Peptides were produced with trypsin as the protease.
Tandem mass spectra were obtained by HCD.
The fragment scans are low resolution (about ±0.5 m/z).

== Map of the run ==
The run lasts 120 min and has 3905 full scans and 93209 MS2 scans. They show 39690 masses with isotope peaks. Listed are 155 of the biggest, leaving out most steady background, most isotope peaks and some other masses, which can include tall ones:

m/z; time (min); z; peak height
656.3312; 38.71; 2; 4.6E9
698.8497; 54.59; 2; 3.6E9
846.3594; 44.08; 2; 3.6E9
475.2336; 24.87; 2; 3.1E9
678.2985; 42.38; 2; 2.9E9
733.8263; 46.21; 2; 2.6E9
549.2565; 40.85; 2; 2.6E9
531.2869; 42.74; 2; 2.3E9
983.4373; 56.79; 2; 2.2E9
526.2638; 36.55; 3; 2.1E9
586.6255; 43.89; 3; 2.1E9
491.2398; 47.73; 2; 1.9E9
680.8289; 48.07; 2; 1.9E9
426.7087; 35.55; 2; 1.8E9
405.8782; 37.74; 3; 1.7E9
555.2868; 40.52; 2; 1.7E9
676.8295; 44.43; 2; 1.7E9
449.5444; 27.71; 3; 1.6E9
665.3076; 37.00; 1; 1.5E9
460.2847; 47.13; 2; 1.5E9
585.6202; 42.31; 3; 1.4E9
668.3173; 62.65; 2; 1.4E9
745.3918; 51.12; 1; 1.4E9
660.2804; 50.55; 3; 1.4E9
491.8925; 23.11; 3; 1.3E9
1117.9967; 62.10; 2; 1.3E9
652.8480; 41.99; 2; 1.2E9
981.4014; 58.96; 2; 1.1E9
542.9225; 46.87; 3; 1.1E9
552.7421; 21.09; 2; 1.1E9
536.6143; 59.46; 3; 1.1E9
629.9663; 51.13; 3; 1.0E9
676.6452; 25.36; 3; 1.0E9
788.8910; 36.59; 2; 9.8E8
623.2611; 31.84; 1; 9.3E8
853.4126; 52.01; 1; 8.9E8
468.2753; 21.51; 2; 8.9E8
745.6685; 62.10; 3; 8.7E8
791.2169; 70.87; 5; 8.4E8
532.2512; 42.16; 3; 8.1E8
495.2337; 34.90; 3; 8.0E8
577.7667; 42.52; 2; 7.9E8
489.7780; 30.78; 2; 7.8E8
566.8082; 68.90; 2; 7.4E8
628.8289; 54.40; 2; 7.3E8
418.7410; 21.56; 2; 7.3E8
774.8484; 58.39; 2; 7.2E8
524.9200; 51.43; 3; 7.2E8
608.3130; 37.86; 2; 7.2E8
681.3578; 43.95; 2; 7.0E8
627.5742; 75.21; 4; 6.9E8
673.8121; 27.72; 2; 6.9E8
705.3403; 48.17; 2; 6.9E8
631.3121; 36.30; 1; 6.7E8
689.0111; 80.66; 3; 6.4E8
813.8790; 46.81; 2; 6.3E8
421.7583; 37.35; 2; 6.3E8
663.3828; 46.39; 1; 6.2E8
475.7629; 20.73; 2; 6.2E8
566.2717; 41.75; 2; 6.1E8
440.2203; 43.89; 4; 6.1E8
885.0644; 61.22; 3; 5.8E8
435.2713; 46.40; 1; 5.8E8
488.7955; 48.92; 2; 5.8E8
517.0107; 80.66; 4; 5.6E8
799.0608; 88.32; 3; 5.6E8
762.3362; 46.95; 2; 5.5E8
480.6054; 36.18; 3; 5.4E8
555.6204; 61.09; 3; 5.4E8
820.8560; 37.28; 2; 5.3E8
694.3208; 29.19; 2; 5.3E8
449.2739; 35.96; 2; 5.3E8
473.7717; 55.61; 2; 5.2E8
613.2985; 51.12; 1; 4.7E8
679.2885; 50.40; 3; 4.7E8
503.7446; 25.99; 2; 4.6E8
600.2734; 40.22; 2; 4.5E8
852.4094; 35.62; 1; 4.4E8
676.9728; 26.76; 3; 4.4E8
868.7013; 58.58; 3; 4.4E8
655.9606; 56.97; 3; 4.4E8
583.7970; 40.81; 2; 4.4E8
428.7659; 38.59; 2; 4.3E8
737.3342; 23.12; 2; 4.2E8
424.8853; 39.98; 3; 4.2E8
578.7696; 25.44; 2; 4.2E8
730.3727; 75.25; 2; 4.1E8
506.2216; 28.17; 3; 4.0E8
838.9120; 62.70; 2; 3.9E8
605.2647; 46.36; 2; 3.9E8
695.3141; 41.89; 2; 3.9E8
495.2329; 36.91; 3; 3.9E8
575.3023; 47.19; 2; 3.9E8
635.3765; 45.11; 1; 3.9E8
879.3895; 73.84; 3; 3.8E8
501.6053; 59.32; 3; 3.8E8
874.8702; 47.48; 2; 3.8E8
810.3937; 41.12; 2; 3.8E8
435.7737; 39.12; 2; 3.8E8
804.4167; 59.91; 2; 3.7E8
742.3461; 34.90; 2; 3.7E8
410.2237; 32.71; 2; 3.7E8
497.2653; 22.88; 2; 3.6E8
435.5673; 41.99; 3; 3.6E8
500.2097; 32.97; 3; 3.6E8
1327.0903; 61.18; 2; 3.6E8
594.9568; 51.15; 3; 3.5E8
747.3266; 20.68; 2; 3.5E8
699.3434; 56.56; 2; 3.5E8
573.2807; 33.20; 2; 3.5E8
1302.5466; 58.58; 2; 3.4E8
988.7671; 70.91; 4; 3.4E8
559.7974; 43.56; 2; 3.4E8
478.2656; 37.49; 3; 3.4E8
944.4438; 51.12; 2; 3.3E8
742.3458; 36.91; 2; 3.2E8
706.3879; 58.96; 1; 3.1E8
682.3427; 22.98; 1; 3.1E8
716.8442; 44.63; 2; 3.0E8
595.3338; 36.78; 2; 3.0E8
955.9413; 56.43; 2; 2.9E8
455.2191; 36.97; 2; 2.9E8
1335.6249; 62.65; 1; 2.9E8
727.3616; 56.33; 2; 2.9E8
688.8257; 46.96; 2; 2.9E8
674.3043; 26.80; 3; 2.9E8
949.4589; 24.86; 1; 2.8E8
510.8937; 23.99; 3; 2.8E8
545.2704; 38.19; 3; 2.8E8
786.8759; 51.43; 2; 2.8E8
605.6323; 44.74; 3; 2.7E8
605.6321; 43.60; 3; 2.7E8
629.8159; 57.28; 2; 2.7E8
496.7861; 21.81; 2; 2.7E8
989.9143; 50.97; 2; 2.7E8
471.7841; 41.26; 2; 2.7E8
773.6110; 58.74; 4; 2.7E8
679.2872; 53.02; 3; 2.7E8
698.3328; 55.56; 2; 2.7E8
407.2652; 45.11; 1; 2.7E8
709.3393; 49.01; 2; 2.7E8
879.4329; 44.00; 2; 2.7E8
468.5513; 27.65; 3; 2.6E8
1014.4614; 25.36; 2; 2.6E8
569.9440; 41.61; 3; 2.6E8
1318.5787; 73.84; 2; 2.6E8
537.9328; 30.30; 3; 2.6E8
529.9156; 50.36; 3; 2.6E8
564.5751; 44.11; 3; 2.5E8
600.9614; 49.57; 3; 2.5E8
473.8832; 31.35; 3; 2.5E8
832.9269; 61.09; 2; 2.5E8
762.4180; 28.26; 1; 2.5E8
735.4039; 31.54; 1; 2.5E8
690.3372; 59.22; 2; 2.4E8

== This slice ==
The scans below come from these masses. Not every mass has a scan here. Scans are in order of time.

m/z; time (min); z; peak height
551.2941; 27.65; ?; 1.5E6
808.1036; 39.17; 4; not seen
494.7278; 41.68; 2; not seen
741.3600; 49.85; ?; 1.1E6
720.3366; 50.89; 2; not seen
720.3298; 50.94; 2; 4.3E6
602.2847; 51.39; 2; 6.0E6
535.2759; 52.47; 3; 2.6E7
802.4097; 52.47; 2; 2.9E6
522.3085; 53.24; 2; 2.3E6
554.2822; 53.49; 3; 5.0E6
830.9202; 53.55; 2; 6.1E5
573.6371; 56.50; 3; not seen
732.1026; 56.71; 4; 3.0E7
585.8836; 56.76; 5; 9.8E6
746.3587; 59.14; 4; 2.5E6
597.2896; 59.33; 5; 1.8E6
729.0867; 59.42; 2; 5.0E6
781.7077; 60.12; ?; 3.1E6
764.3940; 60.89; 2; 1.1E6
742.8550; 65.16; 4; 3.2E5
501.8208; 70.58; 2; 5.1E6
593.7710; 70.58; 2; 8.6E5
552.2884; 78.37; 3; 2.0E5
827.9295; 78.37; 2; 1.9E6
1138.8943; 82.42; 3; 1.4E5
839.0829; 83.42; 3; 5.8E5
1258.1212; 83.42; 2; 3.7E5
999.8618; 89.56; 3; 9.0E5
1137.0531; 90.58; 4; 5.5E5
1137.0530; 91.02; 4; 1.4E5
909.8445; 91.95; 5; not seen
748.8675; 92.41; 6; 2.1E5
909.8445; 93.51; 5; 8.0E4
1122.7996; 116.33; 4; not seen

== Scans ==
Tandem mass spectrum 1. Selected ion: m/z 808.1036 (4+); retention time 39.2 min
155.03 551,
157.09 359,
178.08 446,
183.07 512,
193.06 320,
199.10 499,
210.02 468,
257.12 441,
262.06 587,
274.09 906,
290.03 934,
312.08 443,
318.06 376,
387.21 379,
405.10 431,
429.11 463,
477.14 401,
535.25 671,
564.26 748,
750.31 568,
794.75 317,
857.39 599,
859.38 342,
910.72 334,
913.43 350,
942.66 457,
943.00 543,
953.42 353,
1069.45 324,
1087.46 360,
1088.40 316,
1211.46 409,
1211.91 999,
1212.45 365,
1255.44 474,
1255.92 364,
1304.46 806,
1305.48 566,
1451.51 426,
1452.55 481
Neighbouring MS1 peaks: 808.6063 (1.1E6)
Peak identities:
- y4, 477.14
- y5, 564.26
- y7, 750.31
- y8, 913.43
- y10, 1087.46
- y12, 1304.46
- y13, 1451.51
- y14^2+, 794.75
- y15^2+, 859.38
- y21^2+, 1211.91
- y22^2+, 1255.44
- y24^3+, 910.72
- y25^3+, 943.00
- b2, 274.09
- y12 M+1, 1305.48
- y13 M+1, 1452.55
Putative peptide: IC[Carbamidomethyl]EPGYSPSYKDDKHFGC[Carbamidomethyl]SSYSVSSNEK selected as M+1, almost certain, 99%

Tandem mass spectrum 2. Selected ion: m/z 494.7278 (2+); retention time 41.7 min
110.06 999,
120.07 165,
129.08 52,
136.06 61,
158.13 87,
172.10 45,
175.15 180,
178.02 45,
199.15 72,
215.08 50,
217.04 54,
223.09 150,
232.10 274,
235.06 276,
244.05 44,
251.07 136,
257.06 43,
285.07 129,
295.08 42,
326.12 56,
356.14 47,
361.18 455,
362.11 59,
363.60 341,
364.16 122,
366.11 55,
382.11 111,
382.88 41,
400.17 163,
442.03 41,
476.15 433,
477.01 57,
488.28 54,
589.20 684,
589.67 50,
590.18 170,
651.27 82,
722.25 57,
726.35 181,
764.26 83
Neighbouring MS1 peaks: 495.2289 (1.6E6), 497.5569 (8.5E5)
Peak identities:
- y1, 175.15
- y2, 232.10
- y3, 361.18
- y4, 476.15
- y5, 589.20
- y5^2+, 295.08
- y6, 726.35
- y6^2+, 363.60
- b3, 400.17
- y1-17, 158.13
- y2-17, 215.08
- b3-18, 382.11
- a2, 235.06
- imm. H, 110.06
- imm. F, 120.07
- y3 M+1, 362.11
- y4 M+1, 477.01
Putative peptide: DFHLDEGR, almost certain, 99%

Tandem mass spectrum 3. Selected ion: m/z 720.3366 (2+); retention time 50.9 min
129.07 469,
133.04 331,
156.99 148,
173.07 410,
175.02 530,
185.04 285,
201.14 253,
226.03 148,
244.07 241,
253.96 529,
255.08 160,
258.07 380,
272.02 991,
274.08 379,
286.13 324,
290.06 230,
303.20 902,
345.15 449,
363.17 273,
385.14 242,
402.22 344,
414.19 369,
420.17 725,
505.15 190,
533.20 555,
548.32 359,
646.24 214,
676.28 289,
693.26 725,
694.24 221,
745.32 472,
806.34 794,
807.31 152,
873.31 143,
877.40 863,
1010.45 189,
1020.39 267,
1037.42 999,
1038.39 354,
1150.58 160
Peak identities:
- y3, 363.17
- y4, 420.17
- y5, 533.20
- y6, 693.26
- y7, 806.34
- y8, 877.40
- y9, 1037.42
- y10, 1150.58
- b4, 402.22
- y1-18, 129.07
- y3-18, 345.15
- y6-17, 676.28
- y9-17, 1020.39
- b2-17, 185.04
- b3-17, 272.02
- b4-17, 385.14
- y6 M+1, 694.24
- y7 M+1, 807.31
- y9 M+1, 1038.39
Putative peptide: NSSLC[Carbamidomethyl]ALC[Carbamidomethyl]IGSEK selected as M+1, highly likely, 90% or N[Deamidated]SSLC[Carbamidomethyl]ALC[Carbamidomethyl]IGSEK, less likely, 10%
Deamidation and a 13C precursor both add about 1 Da.

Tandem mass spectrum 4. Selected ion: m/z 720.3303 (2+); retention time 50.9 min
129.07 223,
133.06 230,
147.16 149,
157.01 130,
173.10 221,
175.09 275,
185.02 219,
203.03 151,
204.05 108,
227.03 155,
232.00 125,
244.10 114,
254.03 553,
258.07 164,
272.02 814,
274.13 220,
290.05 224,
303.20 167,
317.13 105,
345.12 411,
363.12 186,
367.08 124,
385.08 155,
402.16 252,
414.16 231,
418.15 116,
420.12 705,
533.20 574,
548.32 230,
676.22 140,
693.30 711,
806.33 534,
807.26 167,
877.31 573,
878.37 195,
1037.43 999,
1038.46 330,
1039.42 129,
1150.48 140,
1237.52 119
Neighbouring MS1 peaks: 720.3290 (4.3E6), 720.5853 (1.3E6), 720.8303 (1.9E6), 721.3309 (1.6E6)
Peak identities:
- y1, 147.16
- y3, 363.12
- y4, 420.12
- y5, 533.20
- y6, 693.30
- y7, 806.33
- y8, 877.31
- y9, 1037.43
- y10, 1150.48
- y11, 1237.52
- b2, 203.03
- b3, 290.05
- y1-18, 129.07
- y2-18, 258.07
- y3-18, 345.12
- y4-18, 402.16
- y6-17, 676.22
- b2-18, 185.02
- b3-18, 272.02
- b4-18, 385.08
- a2, 175.09
- y7 M+1, 807.26
- y8 M+1, 878.37
- y9 M+1, 1038.46
Putative peptide: N[Deamidated]SSLC[Carbamidomethyl]ALC[Carbamidomethyl]IGSEK, highly likely, 90%

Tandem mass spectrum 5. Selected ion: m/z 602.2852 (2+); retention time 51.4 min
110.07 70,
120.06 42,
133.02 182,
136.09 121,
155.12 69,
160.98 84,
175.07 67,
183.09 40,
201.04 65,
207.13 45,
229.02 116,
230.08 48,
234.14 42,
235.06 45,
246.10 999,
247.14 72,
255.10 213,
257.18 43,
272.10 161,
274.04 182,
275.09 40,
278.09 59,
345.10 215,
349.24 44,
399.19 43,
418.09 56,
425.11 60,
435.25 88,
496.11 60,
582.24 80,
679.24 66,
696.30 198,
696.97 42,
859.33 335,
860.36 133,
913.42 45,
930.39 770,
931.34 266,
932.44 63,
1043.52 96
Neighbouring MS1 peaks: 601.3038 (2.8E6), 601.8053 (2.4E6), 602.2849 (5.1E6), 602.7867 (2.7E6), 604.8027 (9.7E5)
Peak identities:
- y1, 175.07
- y2, 272.10
- y3, 435.25
- y4, 582.24
- y5, 696.30
- y6, 859.33
- y7, 930.39
- y8, 1043.52
- b2, 274.04
- b3, 345.10
- y2-17, 255.10
- y3-17, 418.09
- y5-17, 679.24
- y7-17, 913.42
- a1, 133.02
- a2, 246.10
- imm. F, 120.06
- imm. Y, 136.09
- y6 M+1, 860.36
- y7 M+1, 931.34
Putative peptide: C[Carbamidomethyl]LAYNFYPR, almost certain, 99%

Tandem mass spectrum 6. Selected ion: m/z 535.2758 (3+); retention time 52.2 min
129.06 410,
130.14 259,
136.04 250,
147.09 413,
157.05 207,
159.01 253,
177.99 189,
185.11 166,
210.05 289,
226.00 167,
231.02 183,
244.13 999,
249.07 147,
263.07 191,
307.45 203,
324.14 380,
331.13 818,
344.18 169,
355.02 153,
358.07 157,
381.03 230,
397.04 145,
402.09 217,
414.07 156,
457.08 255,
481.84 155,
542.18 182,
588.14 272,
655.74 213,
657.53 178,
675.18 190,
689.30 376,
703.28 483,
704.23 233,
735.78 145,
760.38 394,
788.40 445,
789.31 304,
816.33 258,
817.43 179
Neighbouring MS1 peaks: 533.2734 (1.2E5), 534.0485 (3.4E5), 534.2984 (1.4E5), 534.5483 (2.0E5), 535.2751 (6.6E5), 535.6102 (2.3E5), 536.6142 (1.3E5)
Peak identities:
- y1, 147.09
- y2, 244.13
- y3, 331.13
- y4, 402.09
- y6, 588.14
- y7, 703.28
- y8, 816.33
- b2, 185.11
- b5, 542.18
- b6, 689.30
- b7, 788.40
- y1-18, 129.06
- a2, 157.05
- imm. Y, 136.04
- y7 M+1, 704.23
Putative peptide: IAYHGFVLDDAASPK, almost certain, 99%

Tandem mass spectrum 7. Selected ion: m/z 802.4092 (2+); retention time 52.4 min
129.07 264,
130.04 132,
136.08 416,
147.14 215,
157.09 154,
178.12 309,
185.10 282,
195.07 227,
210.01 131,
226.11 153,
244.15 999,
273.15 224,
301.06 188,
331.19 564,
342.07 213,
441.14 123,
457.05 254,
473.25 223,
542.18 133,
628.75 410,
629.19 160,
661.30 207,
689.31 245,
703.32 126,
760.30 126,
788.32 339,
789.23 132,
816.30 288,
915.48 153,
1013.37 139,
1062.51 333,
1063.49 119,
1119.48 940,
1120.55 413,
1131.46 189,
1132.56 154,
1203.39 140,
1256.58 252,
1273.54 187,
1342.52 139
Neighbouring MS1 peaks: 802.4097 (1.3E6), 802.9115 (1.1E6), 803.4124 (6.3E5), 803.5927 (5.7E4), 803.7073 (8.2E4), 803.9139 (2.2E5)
Same neutral mass as scan 6, at another charge and at about the same time. The peaks in common include scan 6's b5, b6, b7, y1, y2, y3, y7 and y8.
Peak identities:
- y1, 147.14
- y2, 244.15
- y3, 331.19
- y5, 473.25
- y7, 703.32
- y8, 816.30
- y9, 915.48
- y10, 1062.51
- y11, 1119.48
- y12, 1256.58
- y12^2+, 628.75
- b2, 185.10
- b5, 542.18
- b6, 689.31
- b7, 788.32
- b10, 1131.46
- b12, 1273.54
- y1-18, 129.07
- y2-18, 226.11
- b13-18, 1342.52
- a2, 157.09
- a6, 661.30
- imm. Y, 136.08
- b7 M+1, 789.23
- y10 M+1, 1063.49
- y11 M+1, 1120.55
- b10 M+1, 1132.56
Putative peptide: IAYHGFVLDDAASPK, almost certain, 99%

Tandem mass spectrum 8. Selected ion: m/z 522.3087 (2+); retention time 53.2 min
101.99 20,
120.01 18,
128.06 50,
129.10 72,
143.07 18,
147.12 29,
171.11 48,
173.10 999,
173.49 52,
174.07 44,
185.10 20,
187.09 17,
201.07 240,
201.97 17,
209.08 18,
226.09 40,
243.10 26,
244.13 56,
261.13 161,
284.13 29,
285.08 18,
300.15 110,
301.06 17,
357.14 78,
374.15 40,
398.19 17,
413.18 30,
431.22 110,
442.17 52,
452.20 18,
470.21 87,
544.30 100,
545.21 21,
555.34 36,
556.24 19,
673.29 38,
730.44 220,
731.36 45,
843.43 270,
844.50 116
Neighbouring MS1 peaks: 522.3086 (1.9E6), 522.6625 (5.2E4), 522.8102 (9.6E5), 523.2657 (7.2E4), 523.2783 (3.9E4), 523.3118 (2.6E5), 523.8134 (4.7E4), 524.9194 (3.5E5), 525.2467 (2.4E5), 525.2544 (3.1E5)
Peak identities:
- y1, 147.12
- y2, 261.13
- y3, 374.15
- y4, 431.22
- y5, 544.30
- y6, 673.29
- y7, 730.44
- y8, 843.43
- b2, 201.07
- y1-18, 129.10
- y2-18, 243.10
- y2-17, 244.13
- y3-17, 357.14
- a2, 173.10
- y5 M+1, 545.21
- y7 M+1, 731.36
- y8 M+1, 844.50
Putative peptide: TVLGELGINK, almost certain, 99%

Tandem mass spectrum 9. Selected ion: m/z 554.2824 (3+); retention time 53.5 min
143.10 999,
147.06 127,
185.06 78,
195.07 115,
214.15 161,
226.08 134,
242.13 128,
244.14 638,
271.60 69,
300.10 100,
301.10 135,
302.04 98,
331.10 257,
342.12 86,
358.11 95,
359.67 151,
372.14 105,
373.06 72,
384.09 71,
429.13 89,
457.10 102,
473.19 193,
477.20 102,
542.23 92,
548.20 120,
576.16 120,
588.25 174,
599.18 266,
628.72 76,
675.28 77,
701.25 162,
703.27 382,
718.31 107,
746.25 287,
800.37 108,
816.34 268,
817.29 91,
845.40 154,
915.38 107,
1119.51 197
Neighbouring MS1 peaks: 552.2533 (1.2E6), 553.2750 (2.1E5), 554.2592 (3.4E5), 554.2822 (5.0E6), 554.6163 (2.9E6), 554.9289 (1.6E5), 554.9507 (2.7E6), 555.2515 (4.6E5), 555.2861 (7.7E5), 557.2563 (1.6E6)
Relative to scan 6, the neutral mass is about 57.02 Da heavier. Shared peaks include scan 6's y1, y2, y3, y6, y7 and y8. Shifted by that mass: scan 6's b2 to 242.13, b5 to 599.18, b7 to 845.40.
Peak identities:
- y1, 147.06
- y2, 244.14
- y3, 331.10
- y5, 473.19
- y6, 588.25
- y7, 703.27
- y8, 816.34
- y9, 915.38
- y11, 1119.51
- y12^2+, 628.72
- b2, 242.13
- b4, 542.23
- b4^2+, 271.60
- b5, 599.18
- b5^2+, 300.10
- b7, 845.40
- y2-18, 226.08
- y4-18, 384.09
- a1, 143.10
- a2, 214.15
- a6, 718.31
- b6 or y14^2+, 746.25
- prec-18^3+, 548.20
- y8 M+1, 817.29
Putative peptide: [Carbamidomethyl]-IAYHGFVLDDAASPK, more likely than not, 70% or something unlisted, less likely, 30%

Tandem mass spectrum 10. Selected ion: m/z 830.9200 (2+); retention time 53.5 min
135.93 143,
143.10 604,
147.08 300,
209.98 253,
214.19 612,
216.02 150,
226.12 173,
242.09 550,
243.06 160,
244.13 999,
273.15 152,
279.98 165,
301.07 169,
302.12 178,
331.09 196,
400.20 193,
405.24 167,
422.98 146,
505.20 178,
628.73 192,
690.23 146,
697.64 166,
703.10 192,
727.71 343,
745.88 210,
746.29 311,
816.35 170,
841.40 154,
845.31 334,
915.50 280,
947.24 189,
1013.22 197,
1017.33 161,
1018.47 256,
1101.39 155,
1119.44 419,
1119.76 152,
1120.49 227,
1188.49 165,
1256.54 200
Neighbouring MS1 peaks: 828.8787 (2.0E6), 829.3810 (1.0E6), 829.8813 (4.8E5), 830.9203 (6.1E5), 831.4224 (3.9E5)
Against scan 6, this peptide measures about 57.02 Da heavier. Recurring here: scan 6's y1, y2, y3 and y8. Shifted by that mass: that scan's b2 to 242.09, b6 to 746.29, b7 to 845.31.
Peak identities:
- y1, 147.08
- y2, 244.13
- y3, 331.09
- y8, 816.35
- y9, 915.50
- y11, 1119.44
- y12, 1256.54
- y12^2+, 628.73
- y14^2+, 745.88
- b2, 242.09
- b3, 405.24
- b6, 746.29
- b7, 845.31
- b10, 1188.49
- y2-18, 226.12
- y11-18, 1101.39
- a1, 143.10
- a2, 214.19
- imm. Y, 135.93
Putative peptide: [Carbamidomethyl]-IAYHGFVLDDAASPK, highly likely, 85% or something unlisted, less likely, 15%

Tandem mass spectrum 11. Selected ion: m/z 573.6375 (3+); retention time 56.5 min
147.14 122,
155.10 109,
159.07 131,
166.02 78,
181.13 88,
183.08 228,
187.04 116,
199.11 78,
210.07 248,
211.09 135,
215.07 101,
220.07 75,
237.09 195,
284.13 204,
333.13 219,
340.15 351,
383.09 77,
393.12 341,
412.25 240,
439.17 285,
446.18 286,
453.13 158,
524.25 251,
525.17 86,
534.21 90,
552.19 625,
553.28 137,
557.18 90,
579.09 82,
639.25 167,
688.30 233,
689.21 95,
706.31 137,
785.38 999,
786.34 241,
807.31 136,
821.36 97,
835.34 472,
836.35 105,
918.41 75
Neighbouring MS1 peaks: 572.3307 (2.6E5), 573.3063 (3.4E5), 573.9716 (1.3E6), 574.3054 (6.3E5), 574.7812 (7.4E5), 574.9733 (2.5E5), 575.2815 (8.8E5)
Peak identities:
- y1, 147.14
- y3, 333.13
- y4, 446.18
- y6, 688.30
- y7, 785.38
- y7^2+, 393.12
- b2, 237.09
- b4, 439.17
- b5, 552.19
- b7, 706.31
- b8, 835.34
- y5-18, 557.18
- b5-18, 534.21
- a5, 524.25
- b5 M+1, 553.28
- y6 M+1, 689.21
- y7 M+1, 786.34
- b8 M+1, 836.35
Putative peptide: VHSDLPGEVPLELGEK, almost certain, 99%

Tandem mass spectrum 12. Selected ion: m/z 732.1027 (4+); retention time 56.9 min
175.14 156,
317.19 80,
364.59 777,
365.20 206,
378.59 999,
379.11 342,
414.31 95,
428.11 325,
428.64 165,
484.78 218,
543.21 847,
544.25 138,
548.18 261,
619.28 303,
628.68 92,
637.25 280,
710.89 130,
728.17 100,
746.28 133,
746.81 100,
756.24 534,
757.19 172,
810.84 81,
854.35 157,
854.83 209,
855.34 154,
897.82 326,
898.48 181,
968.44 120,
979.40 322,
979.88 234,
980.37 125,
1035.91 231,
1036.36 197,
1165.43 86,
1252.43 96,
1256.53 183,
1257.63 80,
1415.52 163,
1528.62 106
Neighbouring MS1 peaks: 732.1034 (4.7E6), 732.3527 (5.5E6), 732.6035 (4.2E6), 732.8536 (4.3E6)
Peak identities:
- y1, 175.14
- y3, 317.19
- y5, 543.21
- y11^2+, 637.25
- y12^2+, 710.89
- y13^2+, 746.28
- y14^2+, 810.84
- y15^2+, 854.83
- y16^2+, 897.82
- y17^2+, 979.40
- y18^2+, 1035.91
- b4, 548.18
- b5, 619.28
- b6, 756.24
- b6^2+, 378.59
- b7^2+, 428.11
- b8, 968.44
- b8^2+, 484.78
- y11-17, 1256.53
- y5 M+1, 544.25
- b6 M+1, 757.19
- y11-17 M+1, 1257.63
Putative peptide: FREDAHVLYSSEAFPTNFRDPEAAR, almost certain, 99%

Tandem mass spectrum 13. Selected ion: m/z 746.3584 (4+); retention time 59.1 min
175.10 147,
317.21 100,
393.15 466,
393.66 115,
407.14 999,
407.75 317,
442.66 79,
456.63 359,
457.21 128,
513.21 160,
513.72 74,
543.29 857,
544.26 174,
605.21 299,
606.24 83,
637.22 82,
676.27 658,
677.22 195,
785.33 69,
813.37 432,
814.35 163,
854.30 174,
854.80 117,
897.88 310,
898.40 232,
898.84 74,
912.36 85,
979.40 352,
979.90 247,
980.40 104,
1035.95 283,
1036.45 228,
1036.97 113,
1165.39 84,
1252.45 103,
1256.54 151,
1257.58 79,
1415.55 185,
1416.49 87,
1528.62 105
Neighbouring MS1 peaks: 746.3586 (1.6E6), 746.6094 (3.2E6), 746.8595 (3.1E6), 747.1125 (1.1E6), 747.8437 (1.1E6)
Compared with scan 12, the neutral mass is about 57.02 Da heavier. Shared peaks include that scan's y1, y3, y5, y16^2+, y17^2+ and y18^2+. Moved by the same mass, divided by the ion's charge: that scan's b4 to 605.21, b5 to 676.27, b6 to 813.37, b6^2+ to 407.14, b7^2+ to 456.63.
Peak identities:
- y1, 175.10
- y3, 317.21
- y5, 543.29
- y7, 814.35
- y15^2+, 854.30
- y16^2+, 897.88
- y17^2+, 979.40
- y18^2+, 1035.95
- b4, 605.21
- b5, 676.27
- b6, 813.37
- b6^2+, 407.14
- b7, 912.36
- b7^2+, 456.63
- b8^2+, 513.21
- y11-17, 1256.54
- a6, 785.33
- y5 M+1, 544.26
- b4 M+1, 606.24
- b5 M+1, 677.22
Putative peptide: [Carbamidomethyl]-FREDAHVLYSSEAFPTNFRDPEAAR, more likely than not, 65% or FRED[Carbamidomethyl]AHVLYSSEAFPTNFRDPEAAR, less likely, 5% or FRE[Carbamidomethyl]DAHVLYSSEAFPTNFRDPEAAR, less likely, 5% or something unlisted, less likely, 25%
Too few site-determining ions to place the modification firmly.

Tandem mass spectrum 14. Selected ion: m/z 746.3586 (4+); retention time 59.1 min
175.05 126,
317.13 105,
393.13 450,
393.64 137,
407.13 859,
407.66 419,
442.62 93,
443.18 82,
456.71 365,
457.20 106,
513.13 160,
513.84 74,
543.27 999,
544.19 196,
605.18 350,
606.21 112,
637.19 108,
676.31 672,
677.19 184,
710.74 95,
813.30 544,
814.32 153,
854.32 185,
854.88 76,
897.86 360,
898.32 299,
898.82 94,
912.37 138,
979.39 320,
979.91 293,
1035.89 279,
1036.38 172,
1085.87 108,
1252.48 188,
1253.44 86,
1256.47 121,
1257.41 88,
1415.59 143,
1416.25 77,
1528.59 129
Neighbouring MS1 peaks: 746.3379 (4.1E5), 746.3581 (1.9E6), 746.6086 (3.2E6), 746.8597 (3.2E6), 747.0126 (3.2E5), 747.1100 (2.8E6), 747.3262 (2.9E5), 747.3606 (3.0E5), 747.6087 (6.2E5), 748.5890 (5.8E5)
Relative to scan 12, this peptide measures about 57.02 Da heavier. The peaks in common include scan 12's y1, y3, y5, y12^2+, y16^2+, y17^2+ and y18^2+. Moved by the same mass, divided by the ion's charge: scan 12's b4 to 605.18, b5 to 676.31, b6 to 813.30, b6^2+ to 407.13, b7^2+ to 456.71.
Peak identities:
- y1, 175.05
- y3, 317.13
- y5, 543.27
- y7, 814.32
- y12^2+, 710.74
- y15^2+, 854.32
- y16^2+, 897.86
- y17^2+, 979.39
- y18^2+, 1035.89
- y19^2+, 1085.87
- b4, 605.18
- b5, 676.31
- b6, 813.30
- b6^2+, 407.13
- b7, 912.37
- b7^2+, 456.71
- b8^2+, 513.13
- y11-17, 1256.47
- y5 M+1, 544.19
- b4 M+1, 606.21
- b5 M+1, 677.19
- y11-17 M+1, 1257.41
Putative peptide: [Carbamidomethyl]-FREDAHVLYSSEAFPTNFRDPEAAR, more likely than not, 65% or something unlisted, less likely, 35%

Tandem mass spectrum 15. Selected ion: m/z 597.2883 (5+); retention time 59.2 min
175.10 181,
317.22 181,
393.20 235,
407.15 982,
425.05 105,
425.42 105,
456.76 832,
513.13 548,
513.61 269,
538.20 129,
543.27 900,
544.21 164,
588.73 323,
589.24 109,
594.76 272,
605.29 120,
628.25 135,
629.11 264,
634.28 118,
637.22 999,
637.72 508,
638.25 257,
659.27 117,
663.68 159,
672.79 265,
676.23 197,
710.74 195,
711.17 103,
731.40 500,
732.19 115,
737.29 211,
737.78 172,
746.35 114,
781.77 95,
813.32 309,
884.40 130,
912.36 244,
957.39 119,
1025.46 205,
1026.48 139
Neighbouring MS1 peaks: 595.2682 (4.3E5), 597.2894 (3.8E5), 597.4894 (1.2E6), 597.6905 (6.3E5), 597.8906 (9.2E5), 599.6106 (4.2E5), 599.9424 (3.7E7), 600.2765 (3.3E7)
Relative to scan 12, the neutral mass is about 57.02 Da heavier. The peaks in common include scan 12's y1, y3, y5 and y12^2+. Shifted by that mass, divided by the ion's charge: that scan's b4 to 605.29, b5 to 676.23, b6 to 813.32, b6^2+ to 407.15, b7^2+ to 456.76.
Peak identities:
- y1, 175.10
- y3, 317.22
- y5, 543.27
- y9^2+, 538.20
- y10^2+, 588.73
- y12^2+, 710.74
- b4, 605.29
- b5, 676.23
- b6, 813.32
- b6^2+, 407.15
- b7, 912.36
- b7^2+, 456.76
- b8, 1025.46
- b8^2+, 513.13
- b9^2+, 594.76
- b13^2+, 781.77
- b5-17, 659.27
- a7, 884.40
- b12-18^2+ or y13-18^2+, 737.29
- y13^2+ or b12^2+, 746.35
- y5 M+1, 544.21
- b8 M+1, 1026.48
Putative peptide: [Carbamidomethyl]-FREDAHVLYSSEAFPTNFRDPEAAR, more likely than not, 70% or something unlisted, less likely, 30%

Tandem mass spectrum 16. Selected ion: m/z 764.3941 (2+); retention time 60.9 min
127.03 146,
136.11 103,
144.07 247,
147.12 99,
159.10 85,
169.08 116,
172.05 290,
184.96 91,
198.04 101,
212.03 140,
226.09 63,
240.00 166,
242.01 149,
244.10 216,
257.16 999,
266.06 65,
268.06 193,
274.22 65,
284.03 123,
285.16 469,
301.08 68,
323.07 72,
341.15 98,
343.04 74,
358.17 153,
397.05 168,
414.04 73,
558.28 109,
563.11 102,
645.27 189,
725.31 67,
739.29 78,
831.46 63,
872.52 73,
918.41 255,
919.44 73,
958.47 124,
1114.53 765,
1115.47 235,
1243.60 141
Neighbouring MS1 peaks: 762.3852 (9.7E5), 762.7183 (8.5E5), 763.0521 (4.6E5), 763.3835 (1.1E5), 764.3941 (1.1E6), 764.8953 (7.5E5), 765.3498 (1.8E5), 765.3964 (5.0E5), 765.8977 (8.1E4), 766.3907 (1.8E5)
Peak identities:
- y1, 147.12
- y2, 244.10
- y3, 358.17
- y5, 558.28
- y6, 645.27
- y6^2+, 323.07
- y7, 831.46
- y8, 918.41
- y10, 1114.53
- y11, 1243.60
- b1, 172.05
- b2, 285.16
- b3, 414.04
- y2-18, 226.09
- y3-17, 341.15
- b2-17, 268.06
- b3-17, 397.05
- a1, 144.07
- a2, 257.16
- imm. W, 159.10
- y8 M+1, 919.44
- y10 M+1, 1115.47
Putative peptide: [Carbamidomethyl]-NLEPVSWSSLNPK, more likely than not, 80% or something unlisted, less likely, 20%

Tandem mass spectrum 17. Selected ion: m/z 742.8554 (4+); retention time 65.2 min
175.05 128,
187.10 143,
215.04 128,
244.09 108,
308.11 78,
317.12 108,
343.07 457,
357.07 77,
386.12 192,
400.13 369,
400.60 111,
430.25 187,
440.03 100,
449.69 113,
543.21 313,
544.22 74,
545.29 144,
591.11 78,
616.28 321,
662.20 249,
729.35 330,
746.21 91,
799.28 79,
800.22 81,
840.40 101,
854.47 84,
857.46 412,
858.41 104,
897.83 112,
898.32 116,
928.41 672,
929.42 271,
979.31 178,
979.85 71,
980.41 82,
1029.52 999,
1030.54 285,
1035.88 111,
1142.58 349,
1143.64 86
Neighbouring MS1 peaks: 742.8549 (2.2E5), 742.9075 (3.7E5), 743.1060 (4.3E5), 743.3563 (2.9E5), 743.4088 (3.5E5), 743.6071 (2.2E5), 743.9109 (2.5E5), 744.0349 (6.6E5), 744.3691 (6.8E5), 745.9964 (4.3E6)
Peak identities:
- y1, 175.05
- y3, 317.12
- y5, 543.21
- y13^2+, 746.21
- y15^2+, 854.47
- y16^2+, 897.83
- y17^2+, 979.31
- y18^2+, 1035.88
- b4, 591.11
- b5, 662.20
- b6, 799.28
- b6^2+, 400.13
- b7, 898.32
- b7^2+, 449.69
- y5 M+1, 544.22
Putative peptide: [Carbamyl]-FREDAHVLYSSEAFPTNFRDPEAAR, less likely, 30% or something unlisted, more likely than not, 70%

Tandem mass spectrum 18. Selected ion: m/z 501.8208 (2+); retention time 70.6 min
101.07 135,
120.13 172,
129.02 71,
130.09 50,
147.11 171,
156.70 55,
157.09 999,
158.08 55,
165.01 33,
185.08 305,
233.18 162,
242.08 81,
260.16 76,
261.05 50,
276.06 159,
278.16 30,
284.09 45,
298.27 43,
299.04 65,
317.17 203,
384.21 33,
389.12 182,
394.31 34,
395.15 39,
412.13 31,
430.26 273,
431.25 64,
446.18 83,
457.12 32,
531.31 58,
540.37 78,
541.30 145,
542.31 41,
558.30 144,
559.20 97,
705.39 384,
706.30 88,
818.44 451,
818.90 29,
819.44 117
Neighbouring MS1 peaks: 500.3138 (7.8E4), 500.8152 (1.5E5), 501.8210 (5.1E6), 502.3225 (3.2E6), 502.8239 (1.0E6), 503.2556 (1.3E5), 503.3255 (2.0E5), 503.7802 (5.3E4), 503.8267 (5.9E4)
Peak identities:
- y1, 147.11
- y2, 260.16
- y3, 317.17
- y4, 430.26
- y5, 558.30
- y6, 705.39
- y7, 818.44
- b2, 185.08
- b3, 298.27
- y1-18, 129.02
- y2-18, 242.08
- y5-18, 540.37
- y5-17, 541.30
- a2, 157.09
- imm. F, 120.13
- y4 M+1, 431.25
- y5-17 M+1, 542.31
- y6 M+1, 706.30
Putative peptide: AILFQLGIK, almost certain, 99%

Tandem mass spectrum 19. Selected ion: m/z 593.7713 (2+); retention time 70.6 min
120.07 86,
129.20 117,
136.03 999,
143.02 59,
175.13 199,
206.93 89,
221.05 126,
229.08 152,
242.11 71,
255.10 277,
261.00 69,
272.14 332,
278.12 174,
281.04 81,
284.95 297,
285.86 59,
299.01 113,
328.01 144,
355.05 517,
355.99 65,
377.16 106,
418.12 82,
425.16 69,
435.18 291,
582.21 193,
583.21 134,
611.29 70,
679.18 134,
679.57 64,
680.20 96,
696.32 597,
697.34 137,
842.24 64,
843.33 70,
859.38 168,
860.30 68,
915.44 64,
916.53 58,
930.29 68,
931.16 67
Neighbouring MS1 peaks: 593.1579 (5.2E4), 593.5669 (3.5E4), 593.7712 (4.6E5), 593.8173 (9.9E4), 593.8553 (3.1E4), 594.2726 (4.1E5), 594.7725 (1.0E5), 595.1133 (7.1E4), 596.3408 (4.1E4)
Compared with scan 5, the neutral mass is about 17.03 Da lighter. Recurring here: scan 5's y1, y2, y3, y4, y5, y6 and y7. Shifted by that mass: that scan's b3 to 328.01.
Peak identities:
- y1, 175.13
- y2, 272.14
- y3, 435.18
- y4, 582.21
- y5, 696.32
- y6, 859.38
- y7, 930.29
- b3, 328.01
- b7, 915.44
- y2-17, 255.10
- y3-17, 418.12
- a2, 229.08
- imm. F, 120.07
- imm. Y, 136.03
- y5 M+1, 697.34
- y6 M+1, 860.30
Putative peptide: C[Pyro-carbamidomethyl]LAYNFYPR, more likely than not, 75% or something unlisted, less likely, 25%

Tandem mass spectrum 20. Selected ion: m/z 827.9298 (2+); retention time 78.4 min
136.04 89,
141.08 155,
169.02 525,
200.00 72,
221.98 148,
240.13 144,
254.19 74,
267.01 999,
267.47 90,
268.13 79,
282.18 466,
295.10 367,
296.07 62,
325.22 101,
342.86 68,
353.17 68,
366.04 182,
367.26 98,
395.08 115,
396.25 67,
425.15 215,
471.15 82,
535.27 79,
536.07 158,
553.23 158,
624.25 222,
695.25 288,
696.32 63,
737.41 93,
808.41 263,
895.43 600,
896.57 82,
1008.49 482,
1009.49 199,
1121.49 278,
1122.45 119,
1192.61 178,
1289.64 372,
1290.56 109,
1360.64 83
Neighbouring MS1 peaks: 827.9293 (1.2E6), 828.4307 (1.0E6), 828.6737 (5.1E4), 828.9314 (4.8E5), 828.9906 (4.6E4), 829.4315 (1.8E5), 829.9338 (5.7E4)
Peak identities:
- y3, 425.15
- y4, 553.23
- y5, 624.25
- y6, 695.25
- y7, 808.41
- y8, 895.43
- y9, 1008.49
- y10, 1121.49
- y11, 1192.61
- y12, 1289.64
- y13, 1360.64
- b2, 295.10
- b3, 366.04
- y4-18, 535.27
- a2, 267.01
- imm. Y, 136.04
- y6 M+1, 696.32
- y8 M+1, 896.57
- y9 M+1, 1009.49
- y10 M+1, 1122.45
- y12 M+1, 1290.56
Putative peptide: MYAPAILSLAAQYDK, almost certain, 99%

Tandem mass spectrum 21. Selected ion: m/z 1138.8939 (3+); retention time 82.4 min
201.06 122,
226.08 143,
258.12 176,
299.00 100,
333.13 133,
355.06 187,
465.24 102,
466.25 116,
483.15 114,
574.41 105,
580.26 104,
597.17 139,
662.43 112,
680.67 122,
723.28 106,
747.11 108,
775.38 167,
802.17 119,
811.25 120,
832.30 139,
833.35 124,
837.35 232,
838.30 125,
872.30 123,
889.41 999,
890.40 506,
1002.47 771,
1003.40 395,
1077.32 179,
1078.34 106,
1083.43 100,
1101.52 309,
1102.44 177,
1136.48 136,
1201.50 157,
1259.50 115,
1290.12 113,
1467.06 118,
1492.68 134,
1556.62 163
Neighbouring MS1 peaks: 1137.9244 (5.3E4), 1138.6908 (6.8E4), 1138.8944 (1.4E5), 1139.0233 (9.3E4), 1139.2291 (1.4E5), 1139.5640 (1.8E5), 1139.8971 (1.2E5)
Peak identities:
- y3, 333.13
- y6, 574.41
- y9, 775.38
- y10, 832.30
- y11, 889.41
- y12, 1002.47
- y13, 1101.52
- y16, 1492.68
- y16^2+, 747.11
- y24^2+, 1136.48
- y27^2+, 1290.12
- y30^2+, 1467.06
- b2, 258.12
- b3, 355.06
- b4, 483.15
- b5, 580.26
- b7, 837.35
- b4-18, 465.24
- y18^2+ or y11-17, 872.30
- b7 M+1, 838.30
- y11 M+1, 890.40
- y12 M+1, 1003.40
- y13 M+1, 1102.44
Putative peptide: QEPQPPC[Carbamidomethyl]PPLSAGAEISYDYLVIGGGSGGLASAR, highly likely, 90%

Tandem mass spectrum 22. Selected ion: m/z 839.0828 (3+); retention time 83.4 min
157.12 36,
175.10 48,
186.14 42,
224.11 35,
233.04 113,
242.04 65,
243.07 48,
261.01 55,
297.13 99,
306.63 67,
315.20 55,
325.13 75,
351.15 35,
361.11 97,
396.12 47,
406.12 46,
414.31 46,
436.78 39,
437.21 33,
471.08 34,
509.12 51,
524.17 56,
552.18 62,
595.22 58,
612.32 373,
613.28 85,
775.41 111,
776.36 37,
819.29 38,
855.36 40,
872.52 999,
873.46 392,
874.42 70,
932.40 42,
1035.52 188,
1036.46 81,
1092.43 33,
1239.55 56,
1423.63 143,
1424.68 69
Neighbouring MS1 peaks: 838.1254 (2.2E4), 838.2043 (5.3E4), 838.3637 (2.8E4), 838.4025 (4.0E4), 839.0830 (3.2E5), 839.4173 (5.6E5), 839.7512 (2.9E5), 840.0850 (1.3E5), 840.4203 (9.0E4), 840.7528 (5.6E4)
Peak identities:
- y1, 175.10
- y5, 612.32
- y5^2+, 306.63
- y6, 775.41
- y7, 872.52
- y7^2+, 436.78
- y8, 1035.52
- y10, 1239.55
- y12, 1423.63
- b3, 315.20
- b4, 414.31
- b7, 819.29
- b8, 932.40
- b9, 1092.43
- b10^2+, 595.22
- y1-18, 157.12
- y7-17, 855.36
- b3-18, 297.13
- b4-18, 396.12
- y5 M+1, 613.28
- y6 M+1, 776.36
- y7 M+1, 873.46
- y8 M+1, 1036.46
- y12 M+1, 1424.68
Putative peptide: EGQVLEYLC[Carbamidomethyl]PSGFYPYPVQIR, almost certain, 99%

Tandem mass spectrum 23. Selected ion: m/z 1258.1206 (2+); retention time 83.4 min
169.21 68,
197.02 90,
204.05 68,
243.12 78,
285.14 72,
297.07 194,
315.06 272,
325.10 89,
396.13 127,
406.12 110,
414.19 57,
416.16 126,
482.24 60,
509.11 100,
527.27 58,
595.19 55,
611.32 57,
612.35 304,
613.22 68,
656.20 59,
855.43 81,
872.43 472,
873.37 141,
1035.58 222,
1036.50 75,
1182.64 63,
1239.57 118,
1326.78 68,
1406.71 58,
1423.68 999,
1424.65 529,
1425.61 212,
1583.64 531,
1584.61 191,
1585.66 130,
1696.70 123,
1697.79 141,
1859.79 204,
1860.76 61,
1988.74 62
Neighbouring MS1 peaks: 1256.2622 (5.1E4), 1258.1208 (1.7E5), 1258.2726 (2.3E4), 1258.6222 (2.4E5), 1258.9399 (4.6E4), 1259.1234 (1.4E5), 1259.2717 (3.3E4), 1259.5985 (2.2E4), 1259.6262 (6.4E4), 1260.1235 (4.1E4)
The same neutral mass as scan 22, in a different charge state and at about the same time. Recurring here: scan 22's b3, b4, y5, y7, y8, y10 and y12.
Peak identities:
- y3, 416.16
- y5, 612.35
- y7, 872.43
- y8, 1035.58
- y9, 1182.64
- y10, 1239.57
- y11, 1326.78
- y12, 1423.68
- y13, 1583.64
- y14, 1696.70
- y15, 1859.79
- y16, 1988.74
- b3, 315.06
- b4, 414.19
- b5, 527.27
- b6, 656.20
- y5-17, 595.19
- y7-17, 855.43
- y12-17, 1406.71
- b3-18, 297.07
- b4-18, 396.13
- b5-18, 509.11
- y5 M+1, 613.22
- y7 M+1, 873.37
- y8 M+1, 1036.50
- y12 M+1, 1424.65
- y13 M+1, 1584.61
- y14 M+1, 1697.79
- y15 M+1, 1860.76
Putative peptide: EGQVLEYLC[Carbamidomethyl]PSGFYPYPVQIR, almost certain, 99%

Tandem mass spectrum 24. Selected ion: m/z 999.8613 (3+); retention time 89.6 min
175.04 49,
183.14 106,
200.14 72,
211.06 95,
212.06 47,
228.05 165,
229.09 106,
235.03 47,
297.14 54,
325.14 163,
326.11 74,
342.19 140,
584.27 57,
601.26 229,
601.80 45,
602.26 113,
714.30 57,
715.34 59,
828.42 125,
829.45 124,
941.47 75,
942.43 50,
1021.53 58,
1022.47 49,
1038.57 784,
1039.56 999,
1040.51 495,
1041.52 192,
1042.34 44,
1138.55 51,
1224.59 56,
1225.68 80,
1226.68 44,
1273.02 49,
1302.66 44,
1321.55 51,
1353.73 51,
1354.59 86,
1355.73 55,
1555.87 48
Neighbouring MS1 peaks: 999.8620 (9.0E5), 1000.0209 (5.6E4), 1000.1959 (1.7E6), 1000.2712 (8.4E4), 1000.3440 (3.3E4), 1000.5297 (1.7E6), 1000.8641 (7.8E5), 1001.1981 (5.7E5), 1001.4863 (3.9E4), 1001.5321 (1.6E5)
Peak identities:
- y1, 175.04
- y5, 601.26
- y6, 714.30
- y7, 828.42
- y8, 941.47
- y9, 1038.57
- y11, 1224.59
- y12, 1353.73
- b2, 228.05
- b3, 342.19
- y5-17, 584.27
- y9-17, 1021.53
- b2-17, 211.06
- b3-17, 325.14
- a2, 200.14
- a11, 1302.66
- y8 M+1, 942.43
Putative peptide: LNNLSFLYLDHNSLESVPLNLPESLR, highly likely, 90%

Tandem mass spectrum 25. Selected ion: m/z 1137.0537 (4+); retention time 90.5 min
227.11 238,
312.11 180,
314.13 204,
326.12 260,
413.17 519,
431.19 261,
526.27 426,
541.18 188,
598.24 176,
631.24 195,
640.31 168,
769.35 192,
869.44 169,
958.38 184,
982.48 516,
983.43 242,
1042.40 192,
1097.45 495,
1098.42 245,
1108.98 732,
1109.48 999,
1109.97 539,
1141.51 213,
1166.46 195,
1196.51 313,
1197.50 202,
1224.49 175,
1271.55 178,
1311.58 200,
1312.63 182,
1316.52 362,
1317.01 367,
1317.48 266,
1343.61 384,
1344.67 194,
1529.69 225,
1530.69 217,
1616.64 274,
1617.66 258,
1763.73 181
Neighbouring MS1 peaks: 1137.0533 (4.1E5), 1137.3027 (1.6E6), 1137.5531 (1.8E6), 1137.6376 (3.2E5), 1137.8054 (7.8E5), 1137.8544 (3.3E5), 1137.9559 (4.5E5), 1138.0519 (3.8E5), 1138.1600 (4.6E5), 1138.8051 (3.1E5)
Peak identities:
- y4, 541.18
- y5, 640.31
- y6, 769.35
- y8, 982.48
- y9, 1097.45
- y10, 1196.51
- y11, 1343.61
- y12, 1529.69
- y13, 1616.64
- y14, 1763.73
- y18^2+, 1109.48
- y19^2+, 1166.46
- y22^2+, 1317.01
- b4, 431.19
- b6, 631.24
- b10, 1042.40
- b11, 1141.51
- b3-18, 312.11
- b4-18, 413.17
- b5-18, 526.27
- y20^2+ or b12-18, 1224.49
- y8 M+1, 983.43
- y9 M+1, 1098.42
- y10 M+1, 1197.50
- y11 M+1, 1344.67
- y12 M+1, 1530.69
- y13 M+1, 1617.66
Putative peptide: DTLTISGKPEVTC[Carbamidomethyl]VVVDVGQDDPEVQFSWFVDNVEVH[Carbamidomethyl]TAR, less likely, 35% or something unlisted, more likely than not, 65%

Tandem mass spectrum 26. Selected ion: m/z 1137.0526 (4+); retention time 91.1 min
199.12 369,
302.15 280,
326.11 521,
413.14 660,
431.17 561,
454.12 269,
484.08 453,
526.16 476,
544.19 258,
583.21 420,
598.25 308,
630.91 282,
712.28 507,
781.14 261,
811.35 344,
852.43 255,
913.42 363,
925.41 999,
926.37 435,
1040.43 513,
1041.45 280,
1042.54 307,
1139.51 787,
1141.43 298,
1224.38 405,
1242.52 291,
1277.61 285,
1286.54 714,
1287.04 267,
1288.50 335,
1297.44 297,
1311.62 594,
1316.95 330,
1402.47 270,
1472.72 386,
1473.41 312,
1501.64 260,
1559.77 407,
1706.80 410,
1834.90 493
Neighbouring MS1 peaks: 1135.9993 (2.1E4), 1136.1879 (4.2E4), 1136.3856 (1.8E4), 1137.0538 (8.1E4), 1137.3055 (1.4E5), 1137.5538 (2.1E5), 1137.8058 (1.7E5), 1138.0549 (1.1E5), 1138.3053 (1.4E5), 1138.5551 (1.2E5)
Peak identities:
- y4, 484.08
- y5, 583.21
- y6, 712.28
- y7, 811.35
- y8, 925.41
- y9, 1040.43
- y10, 1139.51
- y11, 1286.54
- y12, 1472.72
- y13, 1559.77
- y14, 1706.80
- y15, 1834.90
- y20^2+, 1224.38
- y21^2+, 1288.50
- y22^2+, 1316.95
- y25^2+, 1473.41
- y33^3+, 1287.04
- b4, 431.17
- b5, 544.19
- b9, 913.42
- b10, 1042.54
- b11, 1141.43
- b13, 1402.47
- b14, 1501.64
- b4-18, 413.14
- b24-18^2+, 1297.44
- a3, 302.15
- b12 or b23^2+, 1242.52
- y8 M+1, 926.37
- y9 M+1, 1041.45
Putative peptide: DTLTISGKPEVTC[Carbamidomethyl]VVVDVGQD[Carbamidomethyl]DPEVQFSWFVDNVEVHTAR, less likely, 20% or DTLTISGKPEVTC[Carbamidomethyl]VVVDVGQDD[Carbamidomethyl]PEVQFSWFVDNVEVHTAR, less likely, 20% or DTLTISGKPEVTC[Carbamidomethyl]VVVDVGQDDPE[Carbamidomethyl]VQFSWFVDNVEVHTAR, less likely, 20% or DTLTISGKPEVTC[Carbamidomethyl]VVVD[Carbamidomethyl]VGQDDPEVQFSWFVDNVEVHTAR, less likely, 10% or something unlisted, less likely, 30%
Too few site-determining ions to place the modification firmly.

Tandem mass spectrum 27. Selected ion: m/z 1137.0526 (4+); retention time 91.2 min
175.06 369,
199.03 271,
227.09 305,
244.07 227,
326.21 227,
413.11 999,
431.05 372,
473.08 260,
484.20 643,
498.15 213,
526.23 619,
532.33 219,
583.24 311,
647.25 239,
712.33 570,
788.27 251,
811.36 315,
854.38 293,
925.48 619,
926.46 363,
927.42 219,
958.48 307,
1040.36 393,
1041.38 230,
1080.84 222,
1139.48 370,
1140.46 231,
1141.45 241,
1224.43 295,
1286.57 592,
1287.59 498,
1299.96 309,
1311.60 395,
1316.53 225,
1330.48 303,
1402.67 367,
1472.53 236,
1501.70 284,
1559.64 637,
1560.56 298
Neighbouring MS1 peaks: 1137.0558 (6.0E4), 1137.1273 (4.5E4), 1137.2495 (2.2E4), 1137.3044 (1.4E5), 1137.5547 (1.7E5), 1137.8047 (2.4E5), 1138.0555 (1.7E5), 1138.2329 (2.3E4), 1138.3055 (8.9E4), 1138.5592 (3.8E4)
Peak identities:
- y1, 175.06
- y4, 484.20
- y5, 583.24
- y6, 712.33
- y7, 811.36
- y8, 925.48
- y9, 1040.36
- y10, 1139.48
- y11, 1286.57
- y12, 1472.53
- y13, 1559.64
- y14^2+, 854.38
- y18^2+, 1080.84
- y22^2+, 1316.53
- b4, 431.05
- b11, 1141.45
- b13, 1402.67
- b14, 1501.70
- b2-18, 199.03
- b4-18, 413.11
- b5-18, 526.23
- y20^2+ or b12-18, 1224.43
- y8 M+1, 926.46
- y9 M+1, 1041.38
- y10 M+1, 1140.46
- y11 M+1, 1287.59
- y13 M+1, 1560.56
Putative peptide: DTLTISGKPEVTC[Carbamidomethyl]VVVDVGQD[Carbamidomethyl]DPEVQFSWFVDNVEVHTAR, less likely, 15% or DTLTISGKPEVTC[Carbamidomethyl]VVVDVGQDD[Carbamidomethyl]PEVQFSWFVDNVEVHTAR, less likely, 15% or DTLTISGKPEVTC[Carbamidomethyl]VVVDVGQDDPE[Carbamidomethyl]VQFSWFVDNVEVHTAR, less likely, 5% or something unlisted, more likely than not, 65%
Too few site-determining ions to place the modification firmly.

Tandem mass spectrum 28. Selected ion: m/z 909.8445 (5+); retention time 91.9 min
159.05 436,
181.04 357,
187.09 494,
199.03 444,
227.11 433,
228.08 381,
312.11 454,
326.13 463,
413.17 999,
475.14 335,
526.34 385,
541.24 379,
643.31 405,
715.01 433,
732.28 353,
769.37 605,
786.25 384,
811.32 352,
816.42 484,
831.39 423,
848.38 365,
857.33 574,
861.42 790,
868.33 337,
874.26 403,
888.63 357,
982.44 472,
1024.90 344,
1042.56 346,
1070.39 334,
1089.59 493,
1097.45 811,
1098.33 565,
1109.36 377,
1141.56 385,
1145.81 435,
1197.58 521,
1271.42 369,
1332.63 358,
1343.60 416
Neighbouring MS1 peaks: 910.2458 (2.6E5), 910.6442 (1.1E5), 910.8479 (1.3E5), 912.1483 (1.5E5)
Peak identities:
- y4, 541.24
- y6, 769.37
- y7, 868.33
- y8, 982.44
- y9, 1097.45
- y11, 1343.60
- b8, 816.42
- b10, 1042.56
- b11, 1141.56
- b2-18, 199.03
- b3-18, 312.11
- b4-18, 413.17
- imm. W, 159.05
- y9 M+1, 1098.33
Putative peptide: DTLTISGKPEVTC[Carbamidomethyl]VVVDVGQDDPEVQFSWFVDNVEVH[Carbamidomethyl]TAR, less likely, 35% or something unlisted, more likely than not, 65%

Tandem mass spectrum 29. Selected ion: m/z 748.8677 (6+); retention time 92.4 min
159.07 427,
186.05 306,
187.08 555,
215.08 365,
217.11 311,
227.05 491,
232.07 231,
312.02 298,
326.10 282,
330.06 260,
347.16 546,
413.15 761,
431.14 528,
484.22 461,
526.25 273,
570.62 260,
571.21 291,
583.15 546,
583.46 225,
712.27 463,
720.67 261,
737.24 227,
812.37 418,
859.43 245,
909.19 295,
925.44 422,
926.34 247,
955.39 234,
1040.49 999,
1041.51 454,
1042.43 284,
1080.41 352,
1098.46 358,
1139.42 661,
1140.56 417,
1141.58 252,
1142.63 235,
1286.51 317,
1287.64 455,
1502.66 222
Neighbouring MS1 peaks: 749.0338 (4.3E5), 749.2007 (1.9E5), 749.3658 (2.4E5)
Peak identities:
- y3, 347.16
- y4, 484.22
- y5, 583.15
- y6, 712.27
- y8, 925.44
- y9, 1040.49
- y10, 1139.42
- y11, 1286.51
- y12^2+, 737.24
- y18^2+, 1080.41
- y22^3+, 859.43
- b2, 217.11
- b3, 330.06
- b4, 431.14
- b11^2+, 571.21
- b3-18, 312.02
- b4-18, 413.15
- b5-18, 526.25
- b21-18^2+, 1098.46
- imm. W, 159.07
- y8 M+1, 926.34
- y9 M+1, 1041.51
- y10 M+1, 1140.56
Putative peptide: DTLTISGKPEVTC[Carbamidomethyl]VVVDVGQDDPEVQFSWFVDNVEVHTAR, highly likely, 90%

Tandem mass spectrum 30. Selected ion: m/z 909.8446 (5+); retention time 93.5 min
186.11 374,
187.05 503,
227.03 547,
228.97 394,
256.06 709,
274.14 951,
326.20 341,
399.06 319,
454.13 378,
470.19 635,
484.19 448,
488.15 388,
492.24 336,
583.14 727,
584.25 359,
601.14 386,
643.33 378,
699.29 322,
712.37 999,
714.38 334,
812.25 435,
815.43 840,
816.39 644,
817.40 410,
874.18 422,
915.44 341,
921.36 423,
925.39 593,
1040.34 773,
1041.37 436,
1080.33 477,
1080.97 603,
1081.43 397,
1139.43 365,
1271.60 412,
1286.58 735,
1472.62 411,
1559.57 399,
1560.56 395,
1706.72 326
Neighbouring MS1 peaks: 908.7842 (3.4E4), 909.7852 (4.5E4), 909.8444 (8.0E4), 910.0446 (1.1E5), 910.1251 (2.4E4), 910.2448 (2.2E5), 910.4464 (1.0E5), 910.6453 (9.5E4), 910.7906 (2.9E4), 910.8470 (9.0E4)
Peak identities:
- y4, 484.19
- y5, 583.14
- y6, 712.37
- y8, 925.39
- y9, 1040.34
- y10, 1139.43
- y11, 1286.58
- y12, 1472.62
- y13, 1559.57
- y14, 1706.72
- b2, 274.14
- b4, 488.15
- b5, 601.14
- b2-18, 256.06
- y5 M+1, 584.25
- y9 M+1, 1041.37
- y13 M+1, 1560.56
Putative peptide: [Carbamidomethyl]-DTLTISGKPEVTC[Carbamidomethyl]VVVDVGQDDPEVQFSWFVDNVEVHTAR, less likely, 35% or something unlisted, more likely than not, 65%

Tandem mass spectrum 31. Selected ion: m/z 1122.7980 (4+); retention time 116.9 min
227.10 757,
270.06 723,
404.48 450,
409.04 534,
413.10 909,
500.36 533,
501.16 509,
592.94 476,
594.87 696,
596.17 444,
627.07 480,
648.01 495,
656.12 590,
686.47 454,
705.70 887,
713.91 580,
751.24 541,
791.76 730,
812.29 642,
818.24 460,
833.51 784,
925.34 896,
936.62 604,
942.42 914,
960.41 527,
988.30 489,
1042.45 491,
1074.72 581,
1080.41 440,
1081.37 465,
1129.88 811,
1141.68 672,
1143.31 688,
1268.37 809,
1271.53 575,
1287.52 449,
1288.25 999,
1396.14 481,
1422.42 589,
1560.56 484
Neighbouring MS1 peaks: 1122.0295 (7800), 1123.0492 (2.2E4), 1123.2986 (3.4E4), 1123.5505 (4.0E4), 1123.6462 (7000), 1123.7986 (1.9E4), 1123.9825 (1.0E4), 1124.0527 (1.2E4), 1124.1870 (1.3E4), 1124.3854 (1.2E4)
Peak identities:
- y8, 925.34
- y22^2+, 1288.25
- b8^2+, 409.04
- b10, 1042.45
- b11, 1141.68
Putative peptide: DTLTISGKPEVTC[Carbamidomethyl]VVVDVGQDDPEVQFSWFVDNVEVHTAR, about even, 60% or something unlisted, about even, 40%

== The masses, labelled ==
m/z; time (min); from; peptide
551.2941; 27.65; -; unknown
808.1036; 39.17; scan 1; IC[Carbamidomethyl]EPGYSPSYKDDKHFGC[Carbamidomethyl]SSYSVSSNEK selected as M+1
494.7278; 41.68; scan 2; DFHLDEGR
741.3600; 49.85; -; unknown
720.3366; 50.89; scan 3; NSSLC[Carbamidomethyl]ALC[Carbamidomethyl]IGSEK selected as M+1
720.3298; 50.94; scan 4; N[Deamidated]SSLC[Carbamidomethyl]ALC[Carbamidomethyl]IGSEK
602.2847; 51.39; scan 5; C[Carbamidomethyl]LAYNFYPR
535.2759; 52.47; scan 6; IAYHGFVLDDAASPK
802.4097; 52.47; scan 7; IAYHGFVLDDAASPK
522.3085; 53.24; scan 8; TVLGELGINK
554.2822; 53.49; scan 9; [Carbamidomethyl]-IAYHGFVLDDAASPK (uncertain)
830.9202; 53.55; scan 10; [Carbamidomethyl]-IAYHGFVLDDAASPK
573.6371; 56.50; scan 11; VHSDLPGEVPLELGEK
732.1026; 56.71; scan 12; FREDAHVLYSSEAFPTNFRDPEAAR
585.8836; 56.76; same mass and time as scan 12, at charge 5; FREDAHVLYSSEAFPTNFRDPEAAR
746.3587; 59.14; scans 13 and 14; [Carbamidomethyl]-FREDAHVLYSSEAFPTNFRDPEAAR (uncertain)
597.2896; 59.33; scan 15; [Carbamidomethyl]-FREDAHVLYSSEAFPTNFRDPEAAR (uncertain)
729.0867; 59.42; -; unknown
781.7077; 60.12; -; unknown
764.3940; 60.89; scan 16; [Carbamidomethyl]-NLEPVSWSSLNPK (uncertain)
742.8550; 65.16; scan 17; [Carbamyl]-FREDAHVLYSSEAFPTNFRDPEAAR (only a guess)
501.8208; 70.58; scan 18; AILFQLGIK
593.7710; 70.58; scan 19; C[Pyro-carbamidomethyl]LAYNFYPR (uncertain)
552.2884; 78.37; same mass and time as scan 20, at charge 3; MYAPAILSLAAQYDK
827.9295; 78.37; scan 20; MYAPAILSLAAQYDK
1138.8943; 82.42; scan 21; QEPQPPC[Carbamidomethyl]PPLSAGAEISYDYLVIGGGSGGLASAR
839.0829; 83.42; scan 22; EGQVLEYLC[Carbamidomethyl]PSGFYPYPVQIR
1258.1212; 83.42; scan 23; EGQVLEYLC[Carbamidomethyl]PSGFYPYPVQIR
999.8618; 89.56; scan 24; LNNLSFLYLDHNSLESVPLNLPESLR
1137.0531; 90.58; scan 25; DTLTISGKPEVTC[Carbamidomethyl]VVVDVGQDDPEVQFSWFVDNVEVH[Carbamidomethyl]TAR (only a guess)
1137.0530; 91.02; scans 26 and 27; DTLTISGKPEVTC[Carbamidomethyl]VVVDVGQD[Carbamidomethyl]DPEVQFSWFVDNVEVHTAR (only a guess)
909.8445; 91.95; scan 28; DTLTISGKPEVTC[Carbamidomethyl]VVVDVGQDDPEVQFSWFVDNVEVH[Carbamidomethyl]TAR (only a guess)
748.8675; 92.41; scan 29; DTLTISGKPEVTC[Carbamidomethyl]VVVDVGQDDPEVQFSWFVDNVEVHTAR
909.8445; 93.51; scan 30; [Carbamidomethyl]-DTLTISGKPEVTC[Carbamidomethyl]VVVDVGQDDPEVQFSWFVDNVEVHTAR (only a guess)
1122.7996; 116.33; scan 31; DTLTISGKPEVTC[Carbamidomethyl]VVVDVGQDDPEVQFSWFVDNVEVHTAR (uncertain)